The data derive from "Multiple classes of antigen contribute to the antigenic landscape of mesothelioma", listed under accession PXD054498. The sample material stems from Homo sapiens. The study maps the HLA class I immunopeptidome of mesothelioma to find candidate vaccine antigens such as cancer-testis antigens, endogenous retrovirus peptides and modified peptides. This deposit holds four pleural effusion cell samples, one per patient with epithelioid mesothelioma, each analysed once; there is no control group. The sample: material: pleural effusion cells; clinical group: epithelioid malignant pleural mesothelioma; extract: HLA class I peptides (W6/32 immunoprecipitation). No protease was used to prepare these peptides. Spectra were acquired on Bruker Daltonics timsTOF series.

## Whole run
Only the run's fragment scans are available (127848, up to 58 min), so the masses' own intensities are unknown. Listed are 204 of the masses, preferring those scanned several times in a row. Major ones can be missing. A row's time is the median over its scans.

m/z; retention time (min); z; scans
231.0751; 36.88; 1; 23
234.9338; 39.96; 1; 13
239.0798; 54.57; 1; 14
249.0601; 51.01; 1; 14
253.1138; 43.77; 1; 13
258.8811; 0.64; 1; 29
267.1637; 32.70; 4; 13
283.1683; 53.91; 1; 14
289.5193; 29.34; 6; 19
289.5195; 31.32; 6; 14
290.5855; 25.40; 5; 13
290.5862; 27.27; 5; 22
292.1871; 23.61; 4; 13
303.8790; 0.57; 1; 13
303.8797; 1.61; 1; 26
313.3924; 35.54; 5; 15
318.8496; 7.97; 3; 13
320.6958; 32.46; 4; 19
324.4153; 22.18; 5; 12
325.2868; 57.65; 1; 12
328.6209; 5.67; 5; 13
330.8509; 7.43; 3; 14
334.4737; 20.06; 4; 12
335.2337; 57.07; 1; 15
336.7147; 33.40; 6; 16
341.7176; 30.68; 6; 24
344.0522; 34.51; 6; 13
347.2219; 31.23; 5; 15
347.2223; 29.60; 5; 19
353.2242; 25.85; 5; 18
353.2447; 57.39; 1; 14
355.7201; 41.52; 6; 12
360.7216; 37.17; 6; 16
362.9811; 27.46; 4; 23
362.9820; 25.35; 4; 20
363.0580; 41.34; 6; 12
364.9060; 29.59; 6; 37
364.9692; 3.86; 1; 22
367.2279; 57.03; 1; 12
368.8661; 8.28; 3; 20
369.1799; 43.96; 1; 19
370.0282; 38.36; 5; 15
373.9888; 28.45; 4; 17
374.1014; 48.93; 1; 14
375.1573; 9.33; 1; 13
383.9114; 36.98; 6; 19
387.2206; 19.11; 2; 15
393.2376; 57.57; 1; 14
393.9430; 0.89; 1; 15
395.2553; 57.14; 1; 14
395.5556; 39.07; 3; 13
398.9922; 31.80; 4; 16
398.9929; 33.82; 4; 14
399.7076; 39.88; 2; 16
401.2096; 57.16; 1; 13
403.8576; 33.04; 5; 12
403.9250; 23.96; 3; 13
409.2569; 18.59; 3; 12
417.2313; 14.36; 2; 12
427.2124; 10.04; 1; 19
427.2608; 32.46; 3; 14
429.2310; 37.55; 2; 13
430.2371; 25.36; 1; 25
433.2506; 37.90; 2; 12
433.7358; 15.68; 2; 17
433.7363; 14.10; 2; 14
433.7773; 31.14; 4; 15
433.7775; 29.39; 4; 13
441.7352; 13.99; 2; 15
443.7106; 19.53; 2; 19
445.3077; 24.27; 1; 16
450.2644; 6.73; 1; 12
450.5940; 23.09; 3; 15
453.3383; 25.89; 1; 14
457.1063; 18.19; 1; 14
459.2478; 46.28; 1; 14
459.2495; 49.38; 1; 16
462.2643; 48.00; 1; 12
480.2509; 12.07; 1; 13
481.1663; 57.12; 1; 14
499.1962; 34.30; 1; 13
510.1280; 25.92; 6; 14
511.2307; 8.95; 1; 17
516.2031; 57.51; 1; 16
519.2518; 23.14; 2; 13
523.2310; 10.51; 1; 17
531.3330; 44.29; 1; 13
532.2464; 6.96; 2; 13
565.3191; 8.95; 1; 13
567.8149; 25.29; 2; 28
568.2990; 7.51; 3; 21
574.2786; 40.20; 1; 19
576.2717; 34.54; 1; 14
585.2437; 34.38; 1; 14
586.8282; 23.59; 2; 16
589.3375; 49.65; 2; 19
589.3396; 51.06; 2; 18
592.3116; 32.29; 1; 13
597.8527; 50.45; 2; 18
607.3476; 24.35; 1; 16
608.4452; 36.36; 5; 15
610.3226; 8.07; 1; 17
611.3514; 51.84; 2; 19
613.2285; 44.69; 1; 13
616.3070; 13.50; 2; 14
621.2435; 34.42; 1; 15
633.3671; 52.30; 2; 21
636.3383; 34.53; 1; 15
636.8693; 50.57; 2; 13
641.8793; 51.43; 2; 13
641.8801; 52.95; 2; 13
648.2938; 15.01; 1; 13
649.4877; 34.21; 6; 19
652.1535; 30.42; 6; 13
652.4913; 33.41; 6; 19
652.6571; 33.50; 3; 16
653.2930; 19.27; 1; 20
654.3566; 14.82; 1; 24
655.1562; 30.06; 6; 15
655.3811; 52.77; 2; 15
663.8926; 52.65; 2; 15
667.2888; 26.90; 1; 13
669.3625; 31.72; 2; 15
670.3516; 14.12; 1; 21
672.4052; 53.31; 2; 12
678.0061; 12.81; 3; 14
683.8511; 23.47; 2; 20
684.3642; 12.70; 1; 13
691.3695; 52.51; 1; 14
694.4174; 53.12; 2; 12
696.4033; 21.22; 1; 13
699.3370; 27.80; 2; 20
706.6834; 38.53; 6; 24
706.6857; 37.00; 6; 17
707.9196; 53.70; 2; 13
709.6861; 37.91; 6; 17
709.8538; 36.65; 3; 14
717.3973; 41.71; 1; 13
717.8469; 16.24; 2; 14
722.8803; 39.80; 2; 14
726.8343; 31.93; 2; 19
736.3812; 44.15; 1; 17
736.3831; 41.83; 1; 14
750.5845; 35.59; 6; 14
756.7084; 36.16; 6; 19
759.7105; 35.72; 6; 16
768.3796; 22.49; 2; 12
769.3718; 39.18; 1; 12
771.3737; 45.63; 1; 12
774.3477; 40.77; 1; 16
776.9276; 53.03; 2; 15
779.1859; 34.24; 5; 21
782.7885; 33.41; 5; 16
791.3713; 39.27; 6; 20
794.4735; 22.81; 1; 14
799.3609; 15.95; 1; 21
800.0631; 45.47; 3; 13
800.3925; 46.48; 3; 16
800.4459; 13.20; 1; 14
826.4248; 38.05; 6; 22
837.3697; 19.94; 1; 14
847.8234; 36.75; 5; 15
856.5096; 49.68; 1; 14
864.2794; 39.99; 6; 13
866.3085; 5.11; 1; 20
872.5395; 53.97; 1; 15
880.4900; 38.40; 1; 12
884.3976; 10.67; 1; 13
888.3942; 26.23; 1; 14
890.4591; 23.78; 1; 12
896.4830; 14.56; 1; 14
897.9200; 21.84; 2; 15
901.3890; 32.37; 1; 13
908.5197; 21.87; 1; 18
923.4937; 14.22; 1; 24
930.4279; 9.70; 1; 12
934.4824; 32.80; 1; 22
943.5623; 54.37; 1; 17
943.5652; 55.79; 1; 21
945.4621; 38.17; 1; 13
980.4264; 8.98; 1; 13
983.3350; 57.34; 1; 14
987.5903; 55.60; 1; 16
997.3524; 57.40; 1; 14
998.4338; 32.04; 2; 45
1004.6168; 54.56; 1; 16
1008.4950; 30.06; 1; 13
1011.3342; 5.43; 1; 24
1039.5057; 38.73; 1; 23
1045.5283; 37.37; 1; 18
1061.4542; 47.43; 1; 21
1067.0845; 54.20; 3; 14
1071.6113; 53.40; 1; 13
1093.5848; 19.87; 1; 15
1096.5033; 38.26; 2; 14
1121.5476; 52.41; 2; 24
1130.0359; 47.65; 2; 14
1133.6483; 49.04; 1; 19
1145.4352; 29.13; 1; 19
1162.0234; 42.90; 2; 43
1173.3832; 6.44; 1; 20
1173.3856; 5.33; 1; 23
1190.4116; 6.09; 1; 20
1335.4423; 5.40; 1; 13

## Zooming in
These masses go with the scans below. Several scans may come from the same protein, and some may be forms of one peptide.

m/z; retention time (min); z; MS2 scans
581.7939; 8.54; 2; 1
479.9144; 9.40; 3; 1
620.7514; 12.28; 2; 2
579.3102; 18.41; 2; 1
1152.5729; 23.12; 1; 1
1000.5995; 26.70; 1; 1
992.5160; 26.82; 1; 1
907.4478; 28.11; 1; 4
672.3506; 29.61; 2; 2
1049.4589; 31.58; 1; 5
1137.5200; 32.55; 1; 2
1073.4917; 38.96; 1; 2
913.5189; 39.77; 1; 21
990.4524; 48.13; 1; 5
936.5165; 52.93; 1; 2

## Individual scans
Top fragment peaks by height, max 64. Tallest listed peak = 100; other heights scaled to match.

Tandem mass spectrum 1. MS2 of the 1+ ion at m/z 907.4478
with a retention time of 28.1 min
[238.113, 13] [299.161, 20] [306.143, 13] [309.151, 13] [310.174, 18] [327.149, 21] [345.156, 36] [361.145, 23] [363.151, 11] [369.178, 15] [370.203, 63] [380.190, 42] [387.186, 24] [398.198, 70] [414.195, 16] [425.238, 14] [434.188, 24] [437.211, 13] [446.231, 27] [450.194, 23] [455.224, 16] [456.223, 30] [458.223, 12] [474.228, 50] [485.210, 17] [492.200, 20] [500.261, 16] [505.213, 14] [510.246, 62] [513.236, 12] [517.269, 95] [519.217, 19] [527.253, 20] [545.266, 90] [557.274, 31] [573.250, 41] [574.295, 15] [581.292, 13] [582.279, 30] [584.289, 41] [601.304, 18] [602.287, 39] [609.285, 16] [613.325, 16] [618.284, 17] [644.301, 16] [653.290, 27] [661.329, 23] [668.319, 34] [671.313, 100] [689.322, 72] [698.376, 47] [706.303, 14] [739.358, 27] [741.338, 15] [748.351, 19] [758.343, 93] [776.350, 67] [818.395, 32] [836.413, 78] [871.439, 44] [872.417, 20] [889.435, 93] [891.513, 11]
Matched peaks: 510.246 [y5] | 581.292 [y6] | 668.319 [y7] | 739.358 [y8] | 836.413 [y9] | 398.198 [b5] | 545.266 [b6] | 602.287 [b7] | 689.322 [b8] | 776.350 [b9] | 818.395 [y9-H2O] | 380.190 [b5-H2O] | 527.253 [b6-H2O] | 584.289 [b7-H2O] | 671.313 [b8-H2O] | 758.343 [b9-H2O] | 370.203 [a5] | 517.269 [a6] | 574.295 [a7] | 661.329 [a8] | 748.351 [a9] | 889.435 [p-H2O] | 306.143 [internal-SAF] | 474.228 [internal-PASAF]
Likeliest peptide: APASAFGSSL - high

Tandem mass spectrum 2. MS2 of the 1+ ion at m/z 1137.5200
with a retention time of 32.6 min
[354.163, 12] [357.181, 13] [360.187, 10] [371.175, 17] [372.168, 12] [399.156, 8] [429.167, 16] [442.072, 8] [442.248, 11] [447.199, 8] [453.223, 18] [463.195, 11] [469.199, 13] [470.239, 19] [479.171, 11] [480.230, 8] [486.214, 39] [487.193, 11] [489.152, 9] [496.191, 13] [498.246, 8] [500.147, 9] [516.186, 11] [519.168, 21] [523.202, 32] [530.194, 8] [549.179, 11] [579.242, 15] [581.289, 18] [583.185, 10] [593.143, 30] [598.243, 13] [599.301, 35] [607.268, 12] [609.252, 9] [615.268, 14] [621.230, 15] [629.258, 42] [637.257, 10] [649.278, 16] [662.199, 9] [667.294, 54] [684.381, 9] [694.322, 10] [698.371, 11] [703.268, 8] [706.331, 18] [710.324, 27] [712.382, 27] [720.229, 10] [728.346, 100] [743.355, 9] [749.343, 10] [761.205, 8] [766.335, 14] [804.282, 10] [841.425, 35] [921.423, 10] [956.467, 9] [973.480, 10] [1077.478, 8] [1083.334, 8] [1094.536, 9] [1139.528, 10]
Matched peaks: 667.294 [y5] | 766.335 [y6] | 372.168 [b3] | 599.301 [b5] | 728.346 [b6] | 841.425 [b7] | 956.467 [b8] | 649.278 [y5-H2O] | 749.343 [y6-NH3] | 453.223 [b4-H2O] | 581.289 [b5-H2O] | 710.324 [b6-H2O] | 357.181 [internal-VQE] | 486.214 [internal-QEID]
Likeliest peptide: EEIVQEIDY - high

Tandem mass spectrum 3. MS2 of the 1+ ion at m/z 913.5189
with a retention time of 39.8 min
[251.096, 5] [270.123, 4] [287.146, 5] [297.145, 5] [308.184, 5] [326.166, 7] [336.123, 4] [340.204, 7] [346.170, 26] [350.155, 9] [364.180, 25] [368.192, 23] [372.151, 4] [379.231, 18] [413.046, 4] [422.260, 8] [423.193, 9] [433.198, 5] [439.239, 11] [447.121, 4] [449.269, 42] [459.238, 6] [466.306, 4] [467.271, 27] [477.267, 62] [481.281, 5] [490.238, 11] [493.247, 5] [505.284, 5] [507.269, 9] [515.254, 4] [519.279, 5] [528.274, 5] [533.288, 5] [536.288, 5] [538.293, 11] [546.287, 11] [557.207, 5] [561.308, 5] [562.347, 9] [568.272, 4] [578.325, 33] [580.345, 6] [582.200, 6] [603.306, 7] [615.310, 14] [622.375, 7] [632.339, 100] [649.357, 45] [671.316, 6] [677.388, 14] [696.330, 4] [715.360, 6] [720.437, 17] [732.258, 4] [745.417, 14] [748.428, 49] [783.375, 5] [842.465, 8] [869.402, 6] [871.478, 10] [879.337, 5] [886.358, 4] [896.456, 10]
Matched peaks: 632.339 [y6] | 745.417 [y7] | 842.465 [y8] | 379.231 [b4] | 578.325 [b6] | 649.357 [b7] | 748.428 [b8] | 615.310 [y6-NH3] | 720.437 [a8] | 368.192 [internal-PAQA]
Likeliest peptide: APLPAQAVF - fairly high

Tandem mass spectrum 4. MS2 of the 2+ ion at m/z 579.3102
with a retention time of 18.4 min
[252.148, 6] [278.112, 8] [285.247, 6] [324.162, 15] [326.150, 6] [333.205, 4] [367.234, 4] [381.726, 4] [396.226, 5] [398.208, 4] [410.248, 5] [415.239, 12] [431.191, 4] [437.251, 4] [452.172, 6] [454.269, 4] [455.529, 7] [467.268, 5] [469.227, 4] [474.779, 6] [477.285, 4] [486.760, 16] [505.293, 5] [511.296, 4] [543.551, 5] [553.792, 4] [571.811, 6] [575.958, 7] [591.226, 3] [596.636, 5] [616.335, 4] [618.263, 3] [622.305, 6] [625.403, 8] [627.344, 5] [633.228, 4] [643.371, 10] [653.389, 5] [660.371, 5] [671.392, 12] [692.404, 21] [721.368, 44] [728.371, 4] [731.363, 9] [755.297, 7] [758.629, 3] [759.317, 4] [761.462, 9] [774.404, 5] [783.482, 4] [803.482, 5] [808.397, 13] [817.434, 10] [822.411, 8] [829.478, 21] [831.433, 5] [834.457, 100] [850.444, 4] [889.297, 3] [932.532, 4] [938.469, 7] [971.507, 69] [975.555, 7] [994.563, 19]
Matched peaks: 622.305 [y4] | 721.368 [y5] | 834.457 [y6] | 971.507 [y7] | 324.162 [b3] | 437.251 [b4] | 692.404 [b6] | 829.478 [b7] | 415.239 [b7 2+] | 817.434 [y6-NH3]
Likeliest peptide: SVHLVRHFY - high

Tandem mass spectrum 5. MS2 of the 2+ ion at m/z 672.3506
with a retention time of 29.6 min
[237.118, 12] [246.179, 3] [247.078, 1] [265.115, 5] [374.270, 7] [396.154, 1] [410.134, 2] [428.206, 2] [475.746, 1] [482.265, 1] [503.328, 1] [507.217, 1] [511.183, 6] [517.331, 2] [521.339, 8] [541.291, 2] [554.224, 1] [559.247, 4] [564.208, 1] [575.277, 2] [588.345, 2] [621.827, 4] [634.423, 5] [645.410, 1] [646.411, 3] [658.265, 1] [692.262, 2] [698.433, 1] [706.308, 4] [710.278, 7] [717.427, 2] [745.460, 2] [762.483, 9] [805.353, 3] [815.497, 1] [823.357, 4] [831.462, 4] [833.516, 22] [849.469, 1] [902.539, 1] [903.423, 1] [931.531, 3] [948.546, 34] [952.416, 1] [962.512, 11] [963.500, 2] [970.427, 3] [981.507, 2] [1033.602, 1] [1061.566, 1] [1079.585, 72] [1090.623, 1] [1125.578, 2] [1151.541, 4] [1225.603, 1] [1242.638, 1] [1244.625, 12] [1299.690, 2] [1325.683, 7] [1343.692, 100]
Matched peaks: 246.179 [y2] | 374.270 [y3] | 521.339 [y4] | 634.423 [y5] | 762.483 [y6] | 833.516 [y7] | 948.546 [y8] | 1079.585 [y9] | 1242.638 [y10] | 621.827 [y10 2+] | 265.115 [b2] | 396.154 [b3] | 511.183 [b4] | 710.278 [b6] | 823.357 [b7] | 970.427 [b8] | 503.328 [y4-H2O] | 745.460 [y6-NH3] | 931.531 [y8-NH3] | 1061.566 [y9-H2O] | 1225.603 [y10-NH3] | 564.208 [b5-H2O] | 692.262 [b6-H2O] | 805.353 [b7-H2O] | 952.416 [b8-H2O] | 237.118 [a2] | 1343.692 [p] | 410.134 [internal-YMD] | 428.206 [internal-DAQL]
Likeliest peptide: TYMDAQLFKKV - high

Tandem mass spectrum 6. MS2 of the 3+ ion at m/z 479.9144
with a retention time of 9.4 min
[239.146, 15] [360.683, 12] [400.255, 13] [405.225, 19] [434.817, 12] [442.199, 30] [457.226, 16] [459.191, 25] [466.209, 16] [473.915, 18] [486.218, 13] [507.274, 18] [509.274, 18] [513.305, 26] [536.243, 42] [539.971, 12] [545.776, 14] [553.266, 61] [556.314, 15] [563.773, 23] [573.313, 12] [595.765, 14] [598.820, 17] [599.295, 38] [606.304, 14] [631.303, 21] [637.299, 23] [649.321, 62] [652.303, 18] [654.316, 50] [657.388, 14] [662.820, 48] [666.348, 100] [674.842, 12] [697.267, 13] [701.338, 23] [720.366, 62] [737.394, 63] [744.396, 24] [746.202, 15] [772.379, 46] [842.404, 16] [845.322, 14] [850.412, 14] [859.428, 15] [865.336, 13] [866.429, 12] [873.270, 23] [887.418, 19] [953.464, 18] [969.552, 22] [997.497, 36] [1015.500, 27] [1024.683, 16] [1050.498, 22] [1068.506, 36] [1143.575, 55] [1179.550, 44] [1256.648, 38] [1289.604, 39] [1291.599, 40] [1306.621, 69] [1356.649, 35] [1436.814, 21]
Matched peaks: 553.266 [y4] | 666.348 [y5] | 737.394 [y6] | 866.429 [y7] | 953.464 [y8] | 1068.506 [y9] | 662.820 [y11 2+] | 701.338 [b6] | 772.379 [b7] | 1256.648 [b11] | 536.243 [y4-NH3] | 649.321 [y5-NH3] | 720.366 [y6-NH3] | 360.683 [y6-NH3 2+] | 1050.498 [y9-H2O] | 1179.550 [y10-NH3] | 1306.621 [y11-H2O] | 654.316 [y11-NH3 2+] | 473.915 [p-H2O 3+]
Likeliest peptide: LQKDSEAIRSQY - high

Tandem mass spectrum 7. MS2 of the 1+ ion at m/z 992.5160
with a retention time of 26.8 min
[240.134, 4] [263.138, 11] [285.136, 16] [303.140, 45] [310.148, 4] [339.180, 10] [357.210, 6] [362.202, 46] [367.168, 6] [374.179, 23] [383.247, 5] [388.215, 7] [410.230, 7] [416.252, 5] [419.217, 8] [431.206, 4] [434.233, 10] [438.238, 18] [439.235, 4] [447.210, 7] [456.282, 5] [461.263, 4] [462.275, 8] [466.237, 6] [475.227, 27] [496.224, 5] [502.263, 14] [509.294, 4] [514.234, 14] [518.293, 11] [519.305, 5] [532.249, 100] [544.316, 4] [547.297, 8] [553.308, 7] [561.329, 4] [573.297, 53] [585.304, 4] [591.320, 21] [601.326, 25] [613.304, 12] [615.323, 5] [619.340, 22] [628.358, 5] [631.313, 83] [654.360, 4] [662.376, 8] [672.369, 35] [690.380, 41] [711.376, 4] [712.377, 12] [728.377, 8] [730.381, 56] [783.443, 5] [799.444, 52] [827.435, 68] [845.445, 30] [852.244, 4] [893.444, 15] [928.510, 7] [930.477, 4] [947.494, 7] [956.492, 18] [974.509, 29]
Matched peaks: 303.140 [y2] | 374.179 [y3] | 475.227 [y4] | 532.249 [y5] | 631.313 [y6] | 730.381 [y7] | 893.444 [y8] | 263.138 [b2] | 362.202 [b3] | 518.293 [b5] | 619.340 [b6] | 690.380 [b7] | 827.435 [b8] | 285.136 [y2-H2O] | 514.234 [y5-H2O] | 613.304 [y6-H2O] | 712.377 [y7-H2O] | 601.326 [b6-H2O] | 672.369 [b7-H2O] | 662.376 [a7] | 799.444 [a8] | 974.509 [p-H2O] | 310.148 [internal-TAH] | 357.210 [internal-VVGT] | 367.168 [internal-GTAH] | 519.305 [b5 M+1]
Likeliest peptide: VYVVGTAHF - high

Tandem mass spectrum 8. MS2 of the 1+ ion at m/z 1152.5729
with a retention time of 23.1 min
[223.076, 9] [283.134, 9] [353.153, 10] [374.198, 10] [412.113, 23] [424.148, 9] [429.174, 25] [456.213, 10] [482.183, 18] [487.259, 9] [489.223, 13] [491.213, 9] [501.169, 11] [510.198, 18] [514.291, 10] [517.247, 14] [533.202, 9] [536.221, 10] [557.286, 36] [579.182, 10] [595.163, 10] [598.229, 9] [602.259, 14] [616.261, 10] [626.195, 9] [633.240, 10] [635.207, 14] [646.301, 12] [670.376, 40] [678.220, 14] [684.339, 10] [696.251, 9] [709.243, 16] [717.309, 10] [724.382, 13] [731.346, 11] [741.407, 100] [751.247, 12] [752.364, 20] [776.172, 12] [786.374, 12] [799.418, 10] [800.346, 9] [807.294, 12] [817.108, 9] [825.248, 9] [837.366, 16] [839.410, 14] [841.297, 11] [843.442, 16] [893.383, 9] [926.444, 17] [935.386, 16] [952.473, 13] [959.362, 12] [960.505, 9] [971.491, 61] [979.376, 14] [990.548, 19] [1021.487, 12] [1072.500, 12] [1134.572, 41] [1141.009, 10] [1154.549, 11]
Matched peaks: 724.382 [y6] | 839.410 [y7] | 952.473 [y8] | 557.286 [b5] | 670.376 [b6] | 741.407 [b7] | 971.491 [b9] | 1134.572 [p-H2O]
Likeliest peptide: AEIDKLATEY - high

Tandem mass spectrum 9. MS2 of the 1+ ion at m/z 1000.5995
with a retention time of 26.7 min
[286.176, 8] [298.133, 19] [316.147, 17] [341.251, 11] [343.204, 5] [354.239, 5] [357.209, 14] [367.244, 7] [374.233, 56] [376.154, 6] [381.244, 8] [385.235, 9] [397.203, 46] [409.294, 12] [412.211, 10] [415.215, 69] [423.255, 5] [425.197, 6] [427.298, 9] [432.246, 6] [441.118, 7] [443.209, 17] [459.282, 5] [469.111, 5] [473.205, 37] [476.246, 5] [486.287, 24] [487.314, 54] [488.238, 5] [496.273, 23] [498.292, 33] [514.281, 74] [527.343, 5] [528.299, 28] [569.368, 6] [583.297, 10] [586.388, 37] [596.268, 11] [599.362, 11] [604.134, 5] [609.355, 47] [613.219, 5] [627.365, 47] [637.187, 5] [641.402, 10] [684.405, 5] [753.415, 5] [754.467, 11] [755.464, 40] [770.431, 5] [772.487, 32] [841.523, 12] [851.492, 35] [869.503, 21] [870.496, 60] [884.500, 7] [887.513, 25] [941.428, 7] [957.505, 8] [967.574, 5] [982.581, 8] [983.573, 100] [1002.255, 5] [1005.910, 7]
Matched peaks: 374.233 [y3] | 487.314 [y4] | 586.388 [y5] | 772.487 [y7] | 316.147 [b3] | 415.215 [b4] | 514.281 [b5] | 627.365 [b6] | 755.464 [b7] | 869.503 [b8] | 569.368 [y5-NH3] | 754.467 [y7-H2O] | 884.500 [y8-NH3] | 397.203 [b4-H2O] | 496.273 [b5-H2O] | 609.355 [b6-H2O] | 851.492 [b8-H2O] | 486.287 [a5] | 599.362 [a6] | 982.581 [p-H2O] | 983.573 [p-NH3] | 286.176 [internal-SVV] | 341.251 [internal-VIK]
Likeliest peptide: VESVVIKNL - high

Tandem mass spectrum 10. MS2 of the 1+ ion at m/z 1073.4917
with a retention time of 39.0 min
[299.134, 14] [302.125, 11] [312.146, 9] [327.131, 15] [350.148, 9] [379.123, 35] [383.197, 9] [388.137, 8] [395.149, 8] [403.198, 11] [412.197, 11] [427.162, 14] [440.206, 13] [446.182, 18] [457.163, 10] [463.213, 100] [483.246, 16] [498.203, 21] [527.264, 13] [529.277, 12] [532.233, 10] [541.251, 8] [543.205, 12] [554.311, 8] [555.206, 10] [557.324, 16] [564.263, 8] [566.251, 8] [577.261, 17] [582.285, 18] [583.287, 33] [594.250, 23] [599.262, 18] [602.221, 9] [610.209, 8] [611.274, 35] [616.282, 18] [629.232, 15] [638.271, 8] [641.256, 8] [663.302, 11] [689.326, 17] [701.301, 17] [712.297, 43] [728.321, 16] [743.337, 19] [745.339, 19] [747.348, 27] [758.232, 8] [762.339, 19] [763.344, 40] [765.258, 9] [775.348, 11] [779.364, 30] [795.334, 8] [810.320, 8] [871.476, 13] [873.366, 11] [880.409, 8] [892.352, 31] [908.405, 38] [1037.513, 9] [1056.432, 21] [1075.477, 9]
Matched peaks: 463.213 [y4] | 577.261 [y5] | 747.348 [y7] | 327.131 [b2] | 440.206 [b3] | 611.274 [b5] | 779.364 [b7] | 908.405 [b8] | 594.250 [b5-NH3] | 762.339 [b7-NH3] | 299.134 [a2] | 583.287 [a5] | 880.409 [a8]
Likeliest peptide: YYLGNPAEF - high

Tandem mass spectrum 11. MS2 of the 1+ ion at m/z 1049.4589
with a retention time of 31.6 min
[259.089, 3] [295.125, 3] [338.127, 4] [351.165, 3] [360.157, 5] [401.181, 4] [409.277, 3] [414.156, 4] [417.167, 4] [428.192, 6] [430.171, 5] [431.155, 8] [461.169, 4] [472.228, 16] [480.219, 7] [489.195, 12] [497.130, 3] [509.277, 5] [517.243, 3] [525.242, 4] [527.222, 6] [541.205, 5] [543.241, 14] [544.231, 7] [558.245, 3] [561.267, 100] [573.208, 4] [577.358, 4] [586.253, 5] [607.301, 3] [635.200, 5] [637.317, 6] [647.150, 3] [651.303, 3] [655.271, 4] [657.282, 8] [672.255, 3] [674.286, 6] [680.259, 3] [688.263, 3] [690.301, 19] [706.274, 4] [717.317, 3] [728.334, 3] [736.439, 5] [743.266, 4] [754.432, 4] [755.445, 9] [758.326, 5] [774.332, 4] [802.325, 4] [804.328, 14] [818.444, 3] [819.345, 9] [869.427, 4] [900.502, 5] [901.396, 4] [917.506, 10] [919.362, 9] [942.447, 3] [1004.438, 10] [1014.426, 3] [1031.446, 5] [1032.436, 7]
Matched peaks: 561.267 [y5] | 690.301 [y6] | 819.345 [y7] | 360.157 [b3] | 489.195 [b4] | 586.253 [b5] | 804.328 [b7] | 543.241 [y5-H2O] | 544.231 [y5-NH3] | 802.325 [y7-NH3] | 901.396 [y8-NH3] | 655.271 [b6-H2O] | 1031.446 [p-H2O] | 1032.436 [p-NH3] | 259.089 [internal-EE] | 430.171 [internal-PSMN]
Likeliest peptide: MVEEPSMNL - high

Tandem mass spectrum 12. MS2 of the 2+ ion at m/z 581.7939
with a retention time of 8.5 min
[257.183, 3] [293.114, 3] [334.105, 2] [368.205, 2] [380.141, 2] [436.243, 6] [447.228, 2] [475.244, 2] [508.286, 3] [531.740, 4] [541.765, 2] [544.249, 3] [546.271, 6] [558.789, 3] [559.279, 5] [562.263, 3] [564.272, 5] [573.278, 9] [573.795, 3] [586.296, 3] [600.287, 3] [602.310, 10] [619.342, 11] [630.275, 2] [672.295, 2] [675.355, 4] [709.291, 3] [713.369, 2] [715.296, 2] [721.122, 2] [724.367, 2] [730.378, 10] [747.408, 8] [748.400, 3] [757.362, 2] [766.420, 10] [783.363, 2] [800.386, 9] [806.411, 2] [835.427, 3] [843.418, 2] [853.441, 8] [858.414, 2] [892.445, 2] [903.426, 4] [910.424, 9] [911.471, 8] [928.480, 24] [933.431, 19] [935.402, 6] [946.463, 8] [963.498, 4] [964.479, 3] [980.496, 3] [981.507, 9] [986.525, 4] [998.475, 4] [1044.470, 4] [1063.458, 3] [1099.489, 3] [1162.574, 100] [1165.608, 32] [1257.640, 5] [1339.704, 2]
Matched peaks: 672.295 [y5] | 800.386 [y6] | 928.480 [y7] | 546.271 [y8 2+] | 619.342 [b5] | 766.420 [b6] | 853.441 [b7] | 981.507 [b8] | 293.114 [y2-NH3] | 380.141 [y3-NH3] | 783.363 [y6-NH3] | 911.471 [y7-NH3] | 602.310 [b5-NH3] | 748.400 [b6-H2O] | 835.427 [b7-H2O] | 963.498 [b8-H2O] | 964.479 [b8-NH3] | 573.278 [p-NH3 2+] | 1162.574 [p]
Likeliest peptide: AYKKQFSQY - high

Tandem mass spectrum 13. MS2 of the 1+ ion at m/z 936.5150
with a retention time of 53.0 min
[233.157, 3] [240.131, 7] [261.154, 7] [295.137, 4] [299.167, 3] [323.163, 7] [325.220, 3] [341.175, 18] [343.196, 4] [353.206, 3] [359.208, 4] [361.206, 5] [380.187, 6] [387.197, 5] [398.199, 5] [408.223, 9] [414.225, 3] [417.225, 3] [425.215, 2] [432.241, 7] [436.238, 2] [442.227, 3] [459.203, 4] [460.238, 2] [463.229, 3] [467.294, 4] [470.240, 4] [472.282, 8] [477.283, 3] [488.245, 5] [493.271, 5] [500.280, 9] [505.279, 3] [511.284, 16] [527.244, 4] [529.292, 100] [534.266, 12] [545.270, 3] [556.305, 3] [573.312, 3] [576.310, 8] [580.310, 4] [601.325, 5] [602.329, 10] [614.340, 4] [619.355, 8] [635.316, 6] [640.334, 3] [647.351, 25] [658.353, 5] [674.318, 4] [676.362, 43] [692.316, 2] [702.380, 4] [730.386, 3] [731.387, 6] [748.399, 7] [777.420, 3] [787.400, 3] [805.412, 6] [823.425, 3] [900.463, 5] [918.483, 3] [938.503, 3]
Matched peaks: 361.206 [y4] | 432.241 [y5] | 529.292 [y6] | 676.362 [y7] | 823.425 [y8] | 261.154 [b2] | 408.223 [b3] | 505.279 [b4] | 576.310 [b5] | 647.351 [b6] | 748.399 [b7] | 805.412 [b8] | 343.196 [y4-H2O] | 414.225 [y5-H2O] | 511.284 [y6-H2O] | 658.353 [y7-H2O] | 730.386 [b7-H2O] | 787.400 [b8-H2O] | 233.157 [a2] | 477.283 [a4] | 619.355 [a6] | 777.420 [a8] | 918.483 [p-H2O] | 240.131 [internal-PAA] | 295.137 [internal-FF] | 341.175 [internal-PAAT] | 387.197 [internal-FPAA] | 398.199 [internal-PAATG] | 463.229 [internal-FFPA]
Likeliest peptide: IFFPAATGI - high

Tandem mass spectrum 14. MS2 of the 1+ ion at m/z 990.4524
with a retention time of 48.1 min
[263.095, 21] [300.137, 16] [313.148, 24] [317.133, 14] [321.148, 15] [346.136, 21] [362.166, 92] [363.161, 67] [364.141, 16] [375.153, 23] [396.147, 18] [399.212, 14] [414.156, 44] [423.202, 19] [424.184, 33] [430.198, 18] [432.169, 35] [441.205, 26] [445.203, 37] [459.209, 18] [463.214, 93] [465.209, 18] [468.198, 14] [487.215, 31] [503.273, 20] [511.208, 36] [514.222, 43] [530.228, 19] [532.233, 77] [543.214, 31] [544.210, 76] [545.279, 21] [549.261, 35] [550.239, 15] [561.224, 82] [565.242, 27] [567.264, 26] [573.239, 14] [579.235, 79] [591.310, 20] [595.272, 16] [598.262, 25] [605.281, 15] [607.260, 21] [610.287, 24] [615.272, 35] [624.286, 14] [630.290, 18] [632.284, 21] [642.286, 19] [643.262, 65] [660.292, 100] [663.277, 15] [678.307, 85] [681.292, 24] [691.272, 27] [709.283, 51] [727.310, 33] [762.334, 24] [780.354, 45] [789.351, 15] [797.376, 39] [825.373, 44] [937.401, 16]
Matched peaks: 313.148 [y2] | 441.205 [y3] | 362.166 [b3] | 463.214 [b4] | 550.239 [b5] | 678.307 [b6] | 825.373 [b7] | 423.202 [y3-H2O] | 511.208 [y4-NH3] | 727.310 [y6-NH3] | 445.203 [b4-H2O] | 532.233 [b5-H2O] | 660.292 [b6-H2O] | 797.376 [a7] | 346.136 [internal-FDT-H2O] | 363.161 [internal-SQF] | 364.141 [internal-FDT] | 432.169 [internal-DTSQ]
Likeliest peptide: VFDTSQFF - high

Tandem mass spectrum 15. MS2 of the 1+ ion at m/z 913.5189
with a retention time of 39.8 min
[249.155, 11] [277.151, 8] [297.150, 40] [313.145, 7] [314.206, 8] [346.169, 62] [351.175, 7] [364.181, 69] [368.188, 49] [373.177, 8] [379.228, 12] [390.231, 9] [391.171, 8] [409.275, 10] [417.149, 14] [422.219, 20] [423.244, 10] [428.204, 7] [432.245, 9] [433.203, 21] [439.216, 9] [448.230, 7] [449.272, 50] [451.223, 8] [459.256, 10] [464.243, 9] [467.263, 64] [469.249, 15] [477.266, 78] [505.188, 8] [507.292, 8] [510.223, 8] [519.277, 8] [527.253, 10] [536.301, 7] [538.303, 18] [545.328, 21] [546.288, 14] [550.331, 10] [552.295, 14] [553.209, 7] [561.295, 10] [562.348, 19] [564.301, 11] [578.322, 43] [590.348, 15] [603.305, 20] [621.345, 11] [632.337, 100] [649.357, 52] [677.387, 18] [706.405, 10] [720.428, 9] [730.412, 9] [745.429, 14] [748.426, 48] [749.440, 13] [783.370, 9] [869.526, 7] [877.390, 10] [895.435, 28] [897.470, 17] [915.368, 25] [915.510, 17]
The same precursor as scan 3 and at about the same time. Recurring here: that scan's b4, b6, b7, b8 and y6.
Matched peaks: 464.243 [y4] | 632.337 [y6] | 379.228 [b4] | 578.322 [b6] | 649.357 [b7] | 748.426 [b8] | 561.295 [b6-NH3] | 730.412 [b8-H2O] | 550.331 [a6] | 720.428 [a8] | 297.150 [internal-PAQ] | 368.188 [internal-PAQA] | 507.292 [internal-PLPAQ] | 749.440 [b8 M+1]
Likeliest peptide: APLPAQAVF - fairly high

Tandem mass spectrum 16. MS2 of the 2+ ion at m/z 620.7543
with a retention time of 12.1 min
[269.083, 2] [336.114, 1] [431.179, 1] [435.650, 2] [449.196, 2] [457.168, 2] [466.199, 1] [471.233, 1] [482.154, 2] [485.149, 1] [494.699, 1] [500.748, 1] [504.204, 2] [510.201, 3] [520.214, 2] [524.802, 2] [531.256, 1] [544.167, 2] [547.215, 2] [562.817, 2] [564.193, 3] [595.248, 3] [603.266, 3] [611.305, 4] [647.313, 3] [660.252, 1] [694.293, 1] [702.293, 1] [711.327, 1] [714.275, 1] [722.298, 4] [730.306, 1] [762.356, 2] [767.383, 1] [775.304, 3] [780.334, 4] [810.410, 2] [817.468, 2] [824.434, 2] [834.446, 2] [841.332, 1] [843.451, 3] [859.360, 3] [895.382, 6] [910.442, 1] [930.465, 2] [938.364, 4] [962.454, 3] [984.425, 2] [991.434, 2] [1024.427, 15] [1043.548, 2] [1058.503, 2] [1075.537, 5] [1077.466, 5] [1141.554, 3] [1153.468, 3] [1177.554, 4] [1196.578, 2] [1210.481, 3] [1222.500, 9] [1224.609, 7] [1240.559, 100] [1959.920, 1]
Matched peaks: 466.199 [y3] | 595.248 [y4] | 895.382 [y7] | 1024.427 [y8] | 1153.468 [y9] | 775.304 [b7] | 938.364 [b8] | 762.356 [y6-H2O] | 504.204 [y8-NH3 2+]
Likeliest peptide: SEEDGKEYHF - fairly high

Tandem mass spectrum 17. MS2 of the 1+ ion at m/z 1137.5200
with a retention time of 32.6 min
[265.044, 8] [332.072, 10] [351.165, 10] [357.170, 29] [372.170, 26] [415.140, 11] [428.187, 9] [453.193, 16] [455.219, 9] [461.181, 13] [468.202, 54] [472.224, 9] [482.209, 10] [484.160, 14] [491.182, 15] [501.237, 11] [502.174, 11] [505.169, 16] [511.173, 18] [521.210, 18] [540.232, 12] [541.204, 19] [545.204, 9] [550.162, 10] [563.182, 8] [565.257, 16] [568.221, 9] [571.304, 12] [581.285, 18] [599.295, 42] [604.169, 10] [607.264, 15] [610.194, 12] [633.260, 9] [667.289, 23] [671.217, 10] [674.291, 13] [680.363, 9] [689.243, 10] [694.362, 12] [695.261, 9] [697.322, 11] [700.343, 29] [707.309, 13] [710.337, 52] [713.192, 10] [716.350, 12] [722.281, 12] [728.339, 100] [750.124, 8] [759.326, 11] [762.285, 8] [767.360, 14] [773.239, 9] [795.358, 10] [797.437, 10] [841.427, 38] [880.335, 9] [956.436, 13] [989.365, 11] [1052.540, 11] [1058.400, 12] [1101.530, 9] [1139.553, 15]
Same precursor as scan 2 and at about the same time. Shared peaks include scan 2's b3, b5, b6, b7 and y5.
Matched peaks: 667.289 [y5] | 372.170 [b3] | 599.295 [b5] | 728.339 [b6] | 841.427 [b7] | 956.436 [b8] | 521.210 [y4-H2O] | 581.285 [b5-H2O] | 710.337 [b6-H2O] | 571.304 [a5] | 700.343 [a6] | 357.170 [internal-VQE]
Likeliest peptide: EEIVQEIDY - high

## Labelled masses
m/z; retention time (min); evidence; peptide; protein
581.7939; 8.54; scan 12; AYKKQFSQY; RPL5
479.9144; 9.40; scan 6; LQKDSEAIRSQY; MPP1
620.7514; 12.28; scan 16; SEEDGKEYHF; MPP1
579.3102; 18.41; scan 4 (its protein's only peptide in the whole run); SVHLVRHFY; CLEC16A (rests on one peptide)
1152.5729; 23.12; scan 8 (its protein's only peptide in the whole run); AEIDKLATEY; ING4 (rests on one peptide)
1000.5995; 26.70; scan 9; VESVVIKNL; MYOF
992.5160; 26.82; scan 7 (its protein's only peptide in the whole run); VYVVGTAHF; TRABD (rests on one peptide)
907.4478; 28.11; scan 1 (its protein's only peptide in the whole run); APASAFGSSL; PPP1R13L (rests on one peptide)
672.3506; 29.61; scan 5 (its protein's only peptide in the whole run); TYMDAQLFKKV; RGL1 (rests on one peptide)
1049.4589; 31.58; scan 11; MVEEPSMNL; MT-CO1
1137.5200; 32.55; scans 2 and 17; EEIVQEIDY; MR1
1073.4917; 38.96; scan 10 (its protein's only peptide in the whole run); YYLGNPAEF; RCN1 (rests on one peptide)
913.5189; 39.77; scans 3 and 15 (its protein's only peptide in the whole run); APLPAQAVF; PIEZO1 (rests on one peptide)
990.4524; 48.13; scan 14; VFDTSQFF; IRF8
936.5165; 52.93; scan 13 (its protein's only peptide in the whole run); IFFPAATGI; SLC12A1 (or a close relative) (rests on one peptide)

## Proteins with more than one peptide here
- Scans 6 and 16: 2 peptides of 55 kDa erythrocyte membrane protein (MPP1, Q00013). These scans cover residues 324-333 and 415-426 of its 466 residues.